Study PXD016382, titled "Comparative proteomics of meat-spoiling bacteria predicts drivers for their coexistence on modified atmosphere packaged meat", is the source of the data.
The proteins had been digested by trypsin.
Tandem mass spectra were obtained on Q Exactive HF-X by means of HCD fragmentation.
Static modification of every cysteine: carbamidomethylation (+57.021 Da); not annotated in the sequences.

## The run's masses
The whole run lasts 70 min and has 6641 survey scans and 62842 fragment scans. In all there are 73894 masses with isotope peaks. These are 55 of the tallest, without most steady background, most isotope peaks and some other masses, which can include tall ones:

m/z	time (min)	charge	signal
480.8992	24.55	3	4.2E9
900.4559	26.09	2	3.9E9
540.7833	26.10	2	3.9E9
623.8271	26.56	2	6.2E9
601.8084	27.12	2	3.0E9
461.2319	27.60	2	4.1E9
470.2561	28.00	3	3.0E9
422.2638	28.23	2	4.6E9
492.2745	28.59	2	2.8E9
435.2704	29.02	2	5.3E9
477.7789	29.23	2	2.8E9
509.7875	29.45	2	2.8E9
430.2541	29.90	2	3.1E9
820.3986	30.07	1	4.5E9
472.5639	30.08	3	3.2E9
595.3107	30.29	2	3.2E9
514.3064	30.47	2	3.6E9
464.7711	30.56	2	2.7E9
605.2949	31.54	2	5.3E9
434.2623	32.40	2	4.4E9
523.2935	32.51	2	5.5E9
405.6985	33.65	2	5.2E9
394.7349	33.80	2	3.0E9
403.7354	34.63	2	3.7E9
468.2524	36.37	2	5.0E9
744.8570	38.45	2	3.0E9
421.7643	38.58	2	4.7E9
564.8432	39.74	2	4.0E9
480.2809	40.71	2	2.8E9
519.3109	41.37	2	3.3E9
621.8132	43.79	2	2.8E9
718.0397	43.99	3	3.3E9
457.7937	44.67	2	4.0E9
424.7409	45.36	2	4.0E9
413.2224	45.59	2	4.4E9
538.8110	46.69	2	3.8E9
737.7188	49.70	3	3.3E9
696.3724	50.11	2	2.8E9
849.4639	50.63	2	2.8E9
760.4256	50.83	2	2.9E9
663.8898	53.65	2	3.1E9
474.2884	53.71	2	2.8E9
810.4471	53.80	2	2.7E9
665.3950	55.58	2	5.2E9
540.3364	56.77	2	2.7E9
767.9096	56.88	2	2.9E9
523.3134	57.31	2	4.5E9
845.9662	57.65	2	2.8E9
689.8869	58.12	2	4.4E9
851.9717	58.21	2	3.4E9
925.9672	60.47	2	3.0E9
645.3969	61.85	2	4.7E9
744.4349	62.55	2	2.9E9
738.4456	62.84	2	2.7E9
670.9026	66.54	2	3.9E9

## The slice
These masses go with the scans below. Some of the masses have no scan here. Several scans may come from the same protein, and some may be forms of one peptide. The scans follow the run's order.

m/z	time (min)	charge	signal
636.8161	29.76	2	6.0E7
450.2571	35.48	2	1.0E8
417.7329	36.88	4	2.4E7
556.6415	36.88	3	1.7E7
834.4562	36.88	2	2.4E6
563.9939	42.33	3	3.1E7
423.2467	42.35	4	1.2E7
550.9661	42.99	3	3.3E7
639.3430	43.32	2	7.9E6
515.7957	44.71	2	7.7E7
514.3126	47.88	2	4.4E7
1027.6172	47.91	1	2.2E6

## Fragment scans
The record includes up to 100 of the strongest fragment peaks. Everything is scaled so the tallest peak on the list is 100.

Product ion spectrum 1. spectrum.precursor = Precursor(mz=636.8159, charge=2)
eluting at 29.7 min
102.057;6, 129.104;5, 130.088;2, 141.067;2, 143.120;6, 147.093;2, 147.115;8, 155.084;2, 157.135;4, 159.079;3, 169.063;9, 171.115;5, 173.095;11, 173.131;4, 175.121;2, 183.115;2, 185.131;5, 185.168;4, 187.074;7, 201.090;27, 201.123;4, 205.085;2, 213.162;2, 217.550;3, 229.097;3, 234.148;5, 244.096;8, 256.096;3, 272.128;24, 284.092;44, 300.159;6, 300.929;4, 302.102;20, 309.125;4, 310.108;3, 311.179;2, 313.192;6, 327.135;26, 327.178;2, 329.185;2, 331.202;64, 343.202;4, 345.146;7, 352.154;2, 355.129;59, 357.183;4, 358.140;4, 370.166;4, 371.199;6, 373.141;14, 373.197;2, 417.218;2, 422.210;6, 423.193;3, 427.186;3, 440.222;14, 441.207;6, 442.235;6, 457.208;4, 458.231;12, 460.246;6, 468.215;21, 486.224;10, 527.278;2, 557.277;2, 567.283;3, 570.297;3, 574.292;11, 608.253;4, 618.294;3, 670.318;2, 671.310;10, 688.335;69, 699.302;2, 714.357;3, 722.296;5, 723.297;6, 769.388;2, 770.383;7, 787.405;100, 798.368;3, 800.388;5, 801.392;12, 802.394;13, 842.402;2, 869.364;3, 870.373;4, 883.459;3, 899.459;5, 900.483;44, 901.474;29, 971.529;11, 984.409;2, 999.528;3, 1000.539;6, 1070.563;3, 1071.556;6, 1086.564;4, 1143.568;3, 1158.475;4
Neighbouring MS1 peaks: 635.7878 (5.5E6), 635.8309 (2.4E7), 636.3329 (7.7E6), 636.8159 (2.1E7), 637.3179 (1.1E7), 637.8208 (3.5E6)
Interpreted peaks: 147.12: y1+, 234.15: y2+, 331.20: y3+, 460.25: y4+, 574.29: y5+, 688.34: y6+, 787.41: y7+, 900.48: y8+, 971.53: y9+, 1086.56: y10+, 187.07: b2+, 302.10: b3+, 373.14: b4+, 486.22: b5+, 129.10: y1-H2O+, 130.09: y1-NH3+, 313.19: y3-H2O+, 442.24: y4-H2O+, 670.32: y6-H2O+, 671.31: y6-NH3+, 769.39: y7-H2O+, 770.38: y7-NH3+, 883.46: y8-NH3+, 169.06: b2-H2O+, 284.09: b3-H2O+, 355.13: b4-H2O+, 468.22: b5-H2O+, 567.28: b6-H2O+, 102.06: a1+, 159.08: a2+, 345.15: a4+, 458.23: a5+, 157.14: internal AL-CO, 185.13: internal AL, 185.17: internal LV-CO, 213.16: internal LV, 229.10: internal NN, 244.10: internal NE, 300.16: internal DAL, 357.18: internal GDAL, 358.14: internal NNE, 457.21: internal VNNE
Best candidate: EGDALVNNEPSK
Confidence in the match: 99%
Protein: Pseudouridine synthase (RAK27_04640, A0AAW9JMW6)
Looks chimeric with: AEAVVSSQTSYK (2+), giving 201.09: b2+, 272.13: b3+, 371.20: b4+, 800.39: y7+, 899.46: y8+

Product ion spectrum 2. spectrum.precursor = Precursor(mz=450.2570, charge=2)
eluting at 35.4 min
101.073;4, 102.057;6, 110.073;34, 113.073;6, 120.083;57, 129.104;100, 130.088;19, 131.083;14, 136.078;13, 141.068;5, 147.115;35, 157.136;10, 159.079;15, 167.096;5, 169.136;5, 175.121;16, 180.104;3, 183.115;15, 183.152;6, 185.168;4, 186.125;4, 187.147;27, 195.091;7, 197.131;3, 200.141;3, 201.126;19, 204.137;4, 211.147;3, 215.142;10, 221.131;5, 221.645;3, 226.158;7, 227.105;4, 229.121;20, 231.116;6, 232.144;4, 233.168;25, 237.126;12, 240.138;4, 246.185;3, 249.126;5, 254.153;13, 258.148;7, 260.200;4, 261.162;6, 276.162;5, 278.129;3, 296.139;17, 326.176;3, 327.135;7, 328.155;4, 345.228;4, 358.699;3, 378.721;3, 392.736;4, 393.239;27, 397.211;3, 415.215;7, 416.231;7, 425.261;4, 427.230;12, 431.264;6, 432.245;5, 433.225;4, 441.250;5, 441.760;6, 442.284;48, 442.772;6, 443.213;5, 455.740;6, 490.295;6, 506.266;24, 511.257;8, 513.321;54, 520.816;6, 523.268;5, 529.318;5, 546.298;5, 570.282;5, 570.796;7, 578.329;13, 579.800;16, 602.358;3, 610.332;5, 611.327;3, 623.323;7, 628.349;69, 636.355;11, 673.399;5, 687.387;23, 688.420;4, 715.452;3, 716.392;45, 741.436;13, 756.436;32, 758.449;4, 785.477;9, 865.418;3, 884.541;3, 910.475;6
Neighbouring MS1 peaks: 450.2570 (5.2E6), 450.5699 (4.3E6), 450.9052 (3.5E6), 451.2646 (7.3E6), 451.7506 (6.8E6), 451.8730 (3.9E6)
Interpreted peaks: 175.12: y1+, 232.14: y2+, 345.23: y3+, 442.28: y4+, 221.65: y4++, 513.32: y5+, 628.35: y6+, 741.44: y7+, 159.08: b2+, 425.26: y4-NH3+, 611.33: y6-NH3+, 141.07: b2-H2O+, 254.15: b3-H2O+, 131.08: a2+, 441.25: prec-H2O++, 397.21: internal IDAP
Best candidate: GTIDAPIGR
Confidence in the match: 99%
Protein: Pseudouridine synthase (RAK27_04640, A0AAW9JMW6)

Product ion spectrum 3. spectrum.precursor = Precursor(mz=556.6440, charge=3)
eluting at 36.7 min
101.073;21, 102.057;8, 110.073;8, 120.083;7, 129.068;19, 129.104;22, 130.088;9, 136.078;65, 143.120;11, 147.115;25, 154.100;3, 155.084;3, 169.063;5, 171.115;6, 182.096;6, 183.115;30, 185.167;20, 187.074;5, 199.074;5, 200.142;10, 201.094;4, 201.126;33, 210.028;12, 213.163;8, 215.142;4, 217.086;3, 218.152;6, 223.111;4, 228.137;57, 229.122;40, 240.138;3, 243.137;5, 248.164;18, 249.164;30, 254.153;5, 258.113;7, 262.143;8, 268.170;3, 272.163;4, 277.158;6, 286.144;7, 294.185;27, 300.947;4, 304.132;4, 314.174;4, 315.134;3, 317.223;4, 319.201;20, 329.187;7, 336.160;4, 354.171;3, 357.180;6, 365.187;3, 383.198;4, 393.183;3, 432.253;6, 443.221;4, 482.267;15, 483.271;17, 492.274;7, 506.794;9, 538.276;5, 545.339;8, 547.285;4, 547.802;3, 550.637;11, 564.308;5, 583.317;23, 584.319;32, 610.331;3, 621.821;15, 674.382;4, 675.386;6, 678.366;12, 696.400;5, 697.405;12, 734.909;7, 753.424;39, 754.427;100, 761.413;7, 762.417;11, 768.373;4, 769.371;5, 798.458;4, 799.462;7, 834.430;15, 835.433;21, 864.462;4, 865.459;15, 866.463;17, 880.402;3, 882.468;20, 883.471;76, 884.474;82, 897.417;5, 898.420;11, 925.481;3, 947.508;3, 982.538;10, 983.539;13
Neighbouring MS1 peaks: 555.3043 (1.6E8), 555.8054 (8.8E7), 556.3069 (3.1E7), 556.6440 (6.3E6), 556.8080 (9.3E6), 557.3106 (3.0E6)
Interpreted peaks: 147.12: y1+, 294.19: y2+, 799.46: y7+, 506.79: y9++, 564.31: y10++, 621.82: y11++, 678.37: y12++, 734.91: y13++, 129.10: y1-H2O+, 130.09: y1-NH3+, 277.16: y2-NH3+, 182.10: b2-H2O+, 610.33: b12-H2O++, 101.07: a1+, 550.64: prec-H2O+++, 110.07: H immonium, 120.08: F immonium
Best candidate: QAIIDDGRPAVTHFK
Confidence in the match: 90%
Protein: Pseudouridine synthase (RAK27_04640, A0AAW9JMW6)
Looks chimeric with: GAVEGITYATK (2+), giving 129.07: b2+, 228.14: b3+, 248.16: y2+, 319.20: y3+, 357.18: b4+, 482.27: y4+, 583.32: y5+, 696.40: y6+, 753.42: y7+, 882.47: y8+

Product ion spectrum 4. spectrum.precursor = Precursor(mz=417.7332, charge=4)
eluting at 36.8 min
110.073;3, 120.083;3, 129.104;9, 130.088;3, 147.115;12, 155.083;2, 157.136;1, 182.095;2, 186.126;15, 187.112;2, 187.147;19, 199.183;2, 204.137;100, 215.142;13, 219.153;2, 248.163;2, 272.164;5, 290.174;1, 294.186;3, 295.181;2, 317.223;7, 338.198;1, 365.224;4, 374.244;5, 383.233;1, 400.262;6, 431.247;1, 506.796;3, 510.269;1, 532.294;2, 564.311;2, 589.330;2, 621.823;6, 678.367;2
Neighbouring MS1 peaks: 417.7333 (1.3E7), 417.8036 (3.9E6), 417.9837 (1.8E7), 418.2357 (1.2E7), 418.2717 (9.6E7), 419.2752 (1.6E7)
The same neutral mass as scan 3, in a different charge state and at about the same time. Recurring here: that scan's y1+, y2+, y9++, y10++, y11++ and y12++.
Interpreted peaks: 147.12: y1+, 294.19: y2+, 431.25: y3+, 532.29: y4+, 506.80: y9++, 338.20: y9+++, 564.31: y10++, 621.82: y11++, 678.37: y12++, 129.10: y1-H2O+, 130.09: y1-NH3+, 182.10: b2-H2O+, 295.18: b3-H2O+, 510.27: b10-H2O++, 110.07: H immonium, 120.08: F immonium
Best candidate: QAIIDDGRPAVTHFK
Confidence in the match: 99%
Protein: Pseudouridine synthase (RAK27_04640, A0AAW9JMW6)

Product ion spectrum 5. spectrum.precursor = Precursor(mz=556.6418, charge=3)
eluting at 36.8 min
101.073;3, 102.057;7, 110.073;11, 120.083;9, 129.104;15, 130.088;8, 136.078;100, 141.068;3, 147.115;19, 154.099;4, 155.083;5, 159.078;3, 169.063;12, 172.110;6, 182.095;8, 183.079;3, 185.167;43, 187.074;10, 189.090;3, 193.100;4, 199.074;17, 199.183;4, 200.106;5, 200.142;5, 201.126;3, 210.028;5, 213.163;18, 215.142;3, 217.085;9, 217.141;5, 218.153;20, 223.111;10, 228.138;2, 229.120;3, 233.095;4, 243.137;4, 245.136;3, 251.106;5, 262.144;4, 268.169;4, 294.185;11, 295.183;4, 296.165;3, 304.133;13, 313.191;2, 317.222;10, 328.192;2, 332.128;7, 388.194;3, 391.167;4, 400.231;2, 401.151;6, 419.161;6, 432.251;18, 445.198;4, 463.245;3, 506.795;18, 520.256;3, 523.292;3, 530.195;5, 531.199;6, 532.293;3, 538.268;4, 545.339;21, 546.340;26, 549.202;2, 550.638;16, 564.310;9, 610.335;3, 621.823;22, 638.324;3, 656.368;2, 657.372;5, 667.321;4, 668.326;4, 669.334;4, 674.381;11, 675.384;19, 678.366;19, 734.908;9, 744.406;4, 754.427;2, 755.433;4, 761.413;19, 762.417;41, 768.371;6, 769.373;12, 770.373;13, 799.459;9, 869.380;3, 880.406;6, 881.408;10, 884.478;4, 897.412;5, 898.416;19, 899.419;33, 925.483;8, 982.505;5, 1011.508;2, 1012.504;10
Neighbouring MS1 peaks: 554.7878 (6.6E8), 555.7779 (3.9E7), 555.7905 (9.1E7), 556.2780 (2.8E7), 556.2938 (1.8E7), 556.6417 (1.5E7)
The same neutral mass as scan 4, in a different charge state and at about the same time. The peaks in common include scan 4's y1+, y2+, y4+, y9++, y10++, y11++ and y12++.
Interpreted peaks: 147.12: y1+, 294.19: y2+, 532.29: y4+, 799.46: y7+, 400.23: y7++, 506.80: y9++, 564.31: y10++, 621.82: y11++, 678.37: y12++, 734.91: y13++, 200.11: b2+, 313.19: b3+, 129.10: y1-H2O+, 130.09: y1-NH3+, 182.10: b2-H2O+, 183.08: b2-NH3+, 295.18: b3-H2O+, 296.17: b3-NH3+, 523.29: b5-H2O+, 638.32: b6-H2O+, 610.34: b12-H2O++, 101.07: a1+, 172.11: a2+, 550.64: prec-H2O+++, 268.17: internal PAV, 110.07: H immonium, 120.08: F immonium
Best candidate: QAIIDDGRPAVTHFK
Confidence in the match: 99%
Protein: Pseudouridine synthase (RAK27_04640, A0AAW9JMW6)

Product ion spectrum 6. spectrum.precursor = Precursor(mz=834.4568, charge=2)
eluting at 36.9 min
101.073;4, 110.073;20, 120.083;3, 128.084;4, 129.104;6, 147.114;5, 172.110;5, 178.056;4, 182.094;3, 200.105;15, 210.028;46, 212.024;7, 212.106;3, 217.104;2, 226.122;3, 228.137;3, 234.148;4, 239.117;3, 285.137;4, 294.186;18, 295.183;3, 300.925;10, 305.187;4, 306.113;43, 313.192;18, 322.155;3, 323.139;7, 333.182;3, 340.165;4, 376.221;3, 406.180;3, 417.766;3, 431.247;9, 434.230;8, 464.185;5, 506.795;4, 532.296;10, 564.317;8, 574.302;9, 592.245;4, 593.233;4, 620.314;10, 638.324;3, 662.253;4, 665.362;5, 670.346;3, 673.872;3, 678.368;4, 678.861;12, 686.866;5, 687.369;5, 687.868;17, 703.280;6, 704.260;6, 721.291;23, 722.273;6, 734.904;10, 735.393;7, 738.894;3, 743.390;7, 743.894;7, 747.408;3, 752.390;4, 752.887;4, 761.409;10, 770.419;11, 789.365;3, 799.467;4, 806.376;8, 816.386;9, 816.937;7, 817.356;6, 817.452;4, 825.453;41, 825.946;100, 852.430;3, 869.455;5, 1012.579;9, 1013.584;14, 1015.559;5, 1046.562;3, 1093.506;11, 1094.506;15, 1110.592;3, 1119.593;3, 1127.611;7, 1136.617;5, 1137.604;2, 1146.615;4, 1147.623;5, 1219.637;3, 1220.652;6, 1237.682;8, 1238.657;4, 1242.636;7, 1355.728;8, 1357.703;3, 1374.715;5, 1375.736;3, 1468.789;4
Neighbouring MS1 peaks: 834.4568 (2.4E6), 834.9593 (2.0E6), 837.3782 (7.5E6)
The same neutral mass as scan 5, at another charge and at about the same time. Shared peaks include that scan's y1+, y2+, y4+, y7+, y9++, y10++, y12++ and y13++.
Interpreted peaks: 147.11: y1+, 294.19: y2+, 431.25: y3+, 532.30: y4+, 799.47: y7+, 1012.58: y9+, 506.80: y9++, 1127.61: y10+, 564.32: y10++, 1242.64: y11+, 1355.73: y12+, 678.37: y12++, 1468.79: y13+, 734.90: y13++, 770.42: y14++, 200.11: b2+, 313.19: b3+, 869.46: b8+, 1136.62: b11+, 1237.68: b12+, 1374.72: b13+, 687.87: b13++, 761.41: b14++, 129.10: y1-H2O+, 1110.59: y10-NH3+, 182.09: b2-H2O+, 295.18: b3-H2O+, 638.32: b6-H2O+, 852.43: b8-NH3+, 1119.59: b11-NH3+, 1219.64: b12-H2O+, 1220.65: b12-NH3+, 1357.70: b13-NH3+, 678.86: b13-H2O++, 752.39: b14-H2O++, 752.89: b14-NH3++, 101.07: a1+, 172.11: a2+, 825.45: prec-H2O++, 825.95: prec-NH3++, 239.12: internal TH, 285.14: internal HF, 110.07: H immonium, 120.08: F immonium
Best candidate: QAIIDDGRPAVTHFK
Confidence in the match: 99%
Protein: Pseudouridine synthase (RAK27_04640, A0AAW9JMW6)

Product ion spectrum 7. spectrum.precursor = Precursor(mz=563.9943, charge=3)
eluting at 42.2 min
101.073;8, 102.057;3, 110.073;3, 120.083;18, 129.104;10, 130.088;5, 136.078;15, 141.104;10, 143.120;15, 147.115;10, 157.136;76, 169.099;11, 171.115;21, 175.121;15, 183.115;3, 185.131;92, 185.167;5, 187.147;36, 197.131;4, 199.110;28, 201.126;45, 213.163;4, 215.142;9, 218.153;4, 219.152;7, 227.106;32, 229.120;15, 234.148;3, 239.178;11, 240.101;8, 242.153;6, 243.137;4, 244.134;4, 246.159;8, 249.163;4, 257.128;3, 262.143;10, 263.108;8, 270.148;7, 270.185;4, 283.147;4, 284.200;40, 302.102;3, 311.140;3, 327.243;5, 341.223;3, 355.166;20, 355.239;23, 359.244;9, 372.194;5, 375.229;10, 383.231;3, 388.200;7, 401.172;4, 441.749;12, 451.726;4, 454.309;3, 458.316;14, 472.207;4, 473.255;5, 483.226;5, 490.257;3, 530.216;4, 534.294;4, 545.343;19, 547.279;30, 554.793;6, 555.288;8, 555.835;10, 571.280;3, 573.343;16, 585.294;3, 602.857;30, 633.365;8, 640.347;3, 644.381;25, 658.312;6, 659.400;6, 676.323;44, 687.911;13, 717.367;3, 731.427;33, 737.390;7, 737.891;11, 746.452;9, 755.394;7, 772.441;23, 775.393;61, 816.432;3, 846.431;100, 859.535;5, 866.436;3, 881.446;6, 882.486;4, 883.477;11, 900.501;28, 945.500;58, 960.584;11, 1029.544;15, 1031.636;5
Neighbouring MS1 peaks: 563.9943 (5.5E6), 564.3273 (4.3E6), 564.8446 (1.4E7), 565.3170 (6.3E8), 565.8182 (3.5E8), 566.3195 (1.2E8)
Interpreted peaks: 175.12: y1+, 545.34: y10++, 602.86: y11++, 659.40: y12++, 687.91: y13++, 731.43: y14++, 229.12: b2+, 658.31: b7+, 355.17: b4-H2O+, 201.13: a2+, 110.07: H immonium
Best candidate: DLSGIN[Deamidated]GVVRPGIVHR
Confidence in the match: 90%
Protein: Pseudouridine synthase (RAK27_04640, A0AAW9JMW6)

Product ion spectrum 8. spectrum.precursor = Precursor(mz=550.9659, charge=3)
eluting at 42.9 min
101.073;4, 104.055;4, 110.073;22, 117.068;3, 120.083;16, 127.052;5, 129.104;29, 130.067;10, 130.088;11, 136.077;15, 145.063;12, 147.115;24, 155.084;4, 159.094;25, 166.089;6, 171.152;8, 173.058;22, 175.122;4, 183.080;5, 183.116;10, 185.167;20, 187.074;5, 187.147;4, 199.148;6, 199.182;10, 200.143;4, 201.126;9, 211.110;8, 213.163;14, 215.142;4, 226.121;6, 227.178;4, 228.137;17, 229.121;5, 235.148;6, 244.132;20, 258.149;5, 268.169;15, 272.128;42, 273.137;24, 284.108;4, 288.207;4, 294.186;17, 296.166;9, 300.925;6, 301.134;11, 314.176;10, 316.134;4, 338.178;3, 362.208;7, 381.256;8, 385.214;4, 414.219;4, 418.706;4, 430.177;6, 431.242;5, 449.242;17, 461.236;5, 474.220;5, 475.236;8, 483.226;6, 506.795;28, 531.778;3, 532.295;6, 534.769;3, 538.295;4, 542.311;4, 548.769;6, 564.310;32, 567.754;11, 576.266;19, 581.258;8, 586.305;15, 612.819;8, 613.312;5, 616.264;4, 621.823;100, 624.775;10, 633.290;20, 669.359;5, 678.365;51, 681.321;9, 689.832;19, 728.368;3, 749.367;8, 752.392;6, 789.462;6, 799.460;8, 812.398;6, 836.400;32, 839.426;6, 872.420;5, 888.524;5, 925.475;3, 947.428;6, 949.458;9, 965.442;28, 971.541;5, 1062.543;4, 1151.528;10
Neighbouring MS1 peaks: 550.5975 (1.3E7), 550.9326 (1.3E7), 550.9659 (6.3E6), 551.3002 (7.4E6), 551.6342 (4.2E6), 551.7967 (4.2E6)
Compared with scan 6, the neutral mass is about 17.02 Da lighter. Recurring here: scan 6's y1+, y2+, y3+, y4+, y7+, y9++, y10++ and y12++. Moved by the same mass: scan 6's b2+ to 183.08, b3+ to 296.17.
Interpreted peaks: 147.12: y1+, 294.19: y2+, 431.24: y3+, 532.30: y4+, 799.46: y7+, 506.80: y9++, 564.31: y10++, 621.82: y11++, 678.37: y12++, 183.08: b2+, 296.17: b3+, 129.10: y1-H2O+, 130.09: y1-NH3+, 414.22: y3-NH3+, 612.82: y11-H2O++, 613.31: y11-NH3++, 669.36: y12-H2O++, 155.08: a2+, 268.17: a3+, 101.07: Q immonium, 110.07: H immonium, 120.08: F immonium
Best candidate: [Gln->pyro-Glu]-QAIIDDGRPAVTHFK
Confidence in the match: 99%
Protein: Pseudouridine synthase (RAK27_04640, A0AAW9JMW6)
Looks chimeric with: DGVLNWESYHSSQK (3+), giving 173.06: b2+, 272.13: b3+, 362.21: y3+, 385.21: b4+, 449.24: y4+, 586.31: y5+, 749.37: y6+, 836.40: y7+, 965.44: y8+, 1151.53: y9+

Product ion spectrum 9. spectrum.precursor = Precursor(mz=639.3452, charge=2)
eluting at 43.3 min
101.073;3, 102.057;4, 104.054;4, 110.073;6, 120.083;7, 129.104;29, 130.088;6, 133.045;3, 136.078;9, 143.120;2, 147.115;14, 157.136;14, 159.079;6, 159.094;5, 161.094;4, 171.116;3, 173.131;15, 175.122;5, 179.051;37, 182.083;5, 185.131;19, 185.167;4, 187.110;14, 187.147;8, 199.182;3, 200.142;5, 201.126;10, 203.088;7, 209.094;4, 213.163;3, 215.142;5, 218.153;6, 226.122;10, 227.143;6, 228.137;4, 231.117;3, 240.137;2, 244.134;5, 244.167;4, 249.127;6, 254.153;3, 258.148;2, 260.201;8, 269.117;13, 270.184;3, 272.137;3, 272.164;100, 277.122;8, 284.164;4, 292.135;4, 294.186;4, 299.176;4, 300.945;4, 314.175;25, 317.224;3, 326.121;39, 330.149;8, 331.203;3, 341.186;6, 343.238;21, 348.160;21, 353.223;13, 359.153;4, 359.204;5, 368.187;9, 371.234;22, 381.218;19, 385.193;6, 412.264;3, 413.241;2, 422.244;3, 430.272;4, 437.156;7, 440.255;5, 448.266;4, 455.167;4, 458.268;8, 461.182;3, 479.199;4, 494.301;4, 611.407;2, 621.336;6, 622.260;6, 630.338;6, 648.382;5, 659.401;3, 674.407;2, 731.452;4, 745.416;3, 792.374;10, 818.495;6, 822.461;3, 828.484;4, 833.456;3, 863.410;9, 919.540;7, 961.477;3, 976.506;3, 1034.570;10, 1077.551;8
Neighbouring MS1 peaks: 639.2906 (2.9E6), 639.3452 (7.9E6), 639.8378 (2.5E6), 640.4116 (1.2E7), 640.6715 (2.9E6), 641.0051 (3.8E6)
Interpreted peaks: 147.12: y1+, 218.15: y2+, 317.22: y3+, 448.27: y4+, 731.45: y7+, 818.50: y8+, 919.54: y9+, 1034.57: y10+, 244.13: b2+, 961.48: b9+, 129.10: y1-H2O+, 130.09: y1-NH3+, 200.14: y2-H2O+, 201.13: y2-NH3+, 226.12: b2-H2O+, 630.34: prec-H2O++, 104.05: M immonium
Best candidate: DKDTSGLLMVAK
Confidence in the match: 90%
Protein: Pseudouridine synthase (RAK27_04640, A0AAW9JMW6)

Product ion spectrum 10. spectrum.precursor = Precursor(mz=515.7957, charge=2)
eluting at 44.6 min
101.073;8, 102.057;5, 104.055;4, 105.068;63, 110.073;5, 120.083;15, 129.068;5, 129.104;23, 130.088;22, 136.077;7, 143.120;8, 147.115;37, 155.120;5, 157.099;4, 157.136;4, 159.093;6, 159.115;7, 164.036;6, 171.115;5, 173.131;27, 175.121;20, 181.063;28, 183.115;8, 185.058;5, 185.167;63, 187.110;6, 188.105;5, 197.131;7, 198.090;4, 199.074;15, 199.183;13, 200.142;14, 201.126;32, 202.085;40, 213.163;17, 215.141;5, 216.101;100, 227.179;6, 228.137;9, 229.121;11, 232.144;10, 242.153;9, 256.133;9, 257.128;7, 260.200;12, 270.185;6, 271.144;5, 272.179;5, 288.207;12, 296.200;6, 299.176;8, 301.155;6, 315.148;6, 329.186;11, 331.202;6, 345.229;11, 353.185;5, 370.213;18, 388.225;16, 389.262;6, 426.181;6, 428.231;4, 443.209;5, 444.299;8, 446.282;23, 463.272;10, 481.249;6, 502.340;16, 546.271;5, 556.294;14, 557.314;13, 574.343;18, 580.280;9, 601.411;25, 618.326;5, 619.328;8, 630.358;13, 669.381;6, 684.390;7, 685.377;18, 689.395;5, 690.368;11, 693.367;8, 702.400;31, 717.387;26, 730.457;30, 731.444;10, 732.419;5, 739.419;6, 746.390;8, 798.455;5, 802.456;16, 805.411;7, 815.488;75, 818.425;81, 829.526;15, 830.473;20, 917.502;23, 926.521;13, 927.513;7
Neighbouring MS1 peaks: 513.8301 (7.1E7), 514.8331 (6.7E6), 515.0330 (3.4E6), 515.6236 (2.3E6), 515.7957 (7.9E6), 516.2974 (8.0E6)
Interpreted peaks: 147.12: y1+, 260.20: y2+, 446.28: y3+, 574.34: y4+, 702.40: y5+, 815.49: y6+, 216.10: b2+, 329.19: b3+, 129.10: y1-H2O+, 130.09: y1-NH3+, 557.31: y4-NH3+, 685.38: y5-NH3+, 798.46: y6-NH3+, 926.52: y7-NH3+, 198.09: b2-H2O+, 199.07: b2-NH3+, 188.11: a2+, 370.21: internal QLQ, 428.23: internal QWI, 443.21: internal QQW, 556.29: internal LQQW, 101.07: Q immonium, 159.09: W immonium
Best candidate: SQLQQWIK
Confidence in the match: 99%
Protein: Pseudouridine synthase (RAK27_04640, A0AAW9JMW6)

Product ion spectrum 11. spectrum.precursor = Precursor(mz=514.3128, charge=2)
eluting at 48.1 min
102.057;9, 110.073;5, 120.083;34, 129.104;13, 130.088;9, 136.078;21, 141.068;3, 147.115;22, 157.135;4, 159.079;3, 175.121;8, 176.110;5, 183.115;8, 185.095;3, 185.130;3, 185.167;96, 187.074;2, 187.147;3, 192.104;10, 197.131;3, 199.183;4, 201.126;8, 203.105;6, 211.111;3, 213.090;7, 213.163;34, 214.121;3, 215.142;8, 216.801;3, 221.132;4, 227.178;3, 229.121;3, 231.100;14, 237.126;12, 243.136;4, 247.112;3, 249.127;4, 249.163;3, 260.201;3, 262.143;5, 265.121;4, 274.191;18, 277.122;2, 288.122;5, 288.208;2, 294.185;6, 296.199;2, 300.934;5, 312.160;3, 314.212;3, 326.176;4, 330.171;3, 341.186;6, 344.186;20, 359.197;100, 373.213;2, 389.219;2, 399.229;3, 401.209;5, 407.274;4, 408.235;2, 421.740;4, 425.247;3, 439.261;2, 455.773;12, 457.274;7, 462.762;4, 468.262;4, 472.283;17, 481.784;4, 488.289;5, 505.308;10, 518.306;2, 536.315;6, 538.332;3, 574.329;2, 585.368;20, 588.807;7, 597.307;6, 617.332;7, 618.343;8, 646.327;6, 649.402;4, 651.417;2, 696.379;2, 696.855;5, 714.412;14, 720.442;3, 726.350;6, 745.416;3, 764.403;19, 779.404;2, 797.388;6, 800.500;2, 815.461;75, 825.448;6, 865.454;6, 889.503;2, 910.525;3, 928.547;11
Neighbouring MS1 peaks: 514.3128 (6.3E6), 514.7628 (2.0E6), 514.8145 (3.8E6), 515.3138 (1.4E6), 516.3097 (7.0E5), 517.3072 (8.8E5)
Interpreted peaks: 147.12: y1+, 262.14: y2+, 359.20: y3+, 472.28: y4+, 585.37: y5+, 714.41: y6+, 815.46: y7+, 408.24: y7++, 928.55: y8+, 213.16: b2+, 314.21: b3+, 129.10: y1-H2O+, 130.09: y1-NH3+, 341.19: y3-H2O+, 399.23: y7-H2O++, 455.77: y8-H2O++, 296.20: b3-H2O+, 425.25: b4-H2O+, 538.33: b5-H2O+, 651.42: b6-H2O+, 185.17: a2+, 505.31: prec-H2O++, 185.10: internal PD-CO, 187.15: internal LT-CO, 197.13: internal LT-H2O, 199.18: internal LL-CO, 203.11: internal TE-CO, 213.09: internal PD, 215.14: internal LT, 227.18: internal LL, 231.10: internal TE, 243.14: internal EL, 326.18: internal LPD, 344.19: internal LTE, 439.26: internal LLPD, 457.27: internal LTEL, 102.06: E immonium
Best candidate: VLTELLPDK
Confidence in the match: 99%
Protein: Pseudouridine synthase (RAK27_04640, A0AAW9JMW6)
Looks chimeric with: YTFEVDVR (2+), giving 175.12: y1+, 265.12: b2+, 274.19: y2+, 389.22: y3+, 488.29: y4+, 617.33: y5+, 764.40: y6+, 865.45: y7+

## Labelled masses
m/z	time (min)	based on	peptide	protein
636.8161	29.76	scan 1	EGDALVNNEPSK	Pseudouridine synthase (A0AAW9JMW6)
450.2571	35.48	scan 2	GTIDAPIGR	Pseudouridine synthase (A0AAW9JMW6)
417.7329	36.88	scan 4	QAIIDDGRPAVTHFK	Pseudouridine synthase (A0AAW9JMW6)
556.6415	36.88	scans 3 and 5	QAIIDDGRPAVTHFK	Pseudouridine synthase (A0AAW9JMW6)
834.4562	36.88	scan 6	QAIIDDGRPAVTHFK	Pseudouridine synthase (A0AAW9JMW6)
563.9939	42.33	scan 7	DLSGIN[Deamidated]GVVRPGIVHR	Pseudouridine synthase (A0AAW9JMW6)
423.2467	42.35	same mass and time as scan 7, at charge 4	DLSGIN[Deamidated]GVVRPGIVHR	Pseudouridine synthase (A0AAW9JMW6)
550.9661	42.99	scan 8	[Gln->pyro-Glu]-QAIIDDGRPAVTHFK	Pseudouridine synthase (A0AAW9JMW6)
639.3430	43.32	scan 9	DKDTSGLLMVAK	Pseudouridine synthase (A0AAW9JMW6)
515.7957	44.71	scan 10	SQLQQWIK	Pseudouridine synthase (A0AAW9JMW6)
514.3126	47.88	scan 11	VLTELLPDK	Pseudouridine synthase (A0AAW9JMW6)
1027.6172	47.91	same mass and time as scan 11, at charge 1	VLTELLPDK	Pseudouridine synthase (A0AAW9JMW6)

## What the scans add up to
- Scans 1, 2, 3, 4, 5, 6, 7, 8, 9, 10 and 11: 7 peptides of Pseudouridine synthase (RAK27_04640, A0AAW9JMW6). These scans cover residues 21-29, 32-51, 122-137, 139-150, 184-192 and 200-214 of its 304 residues.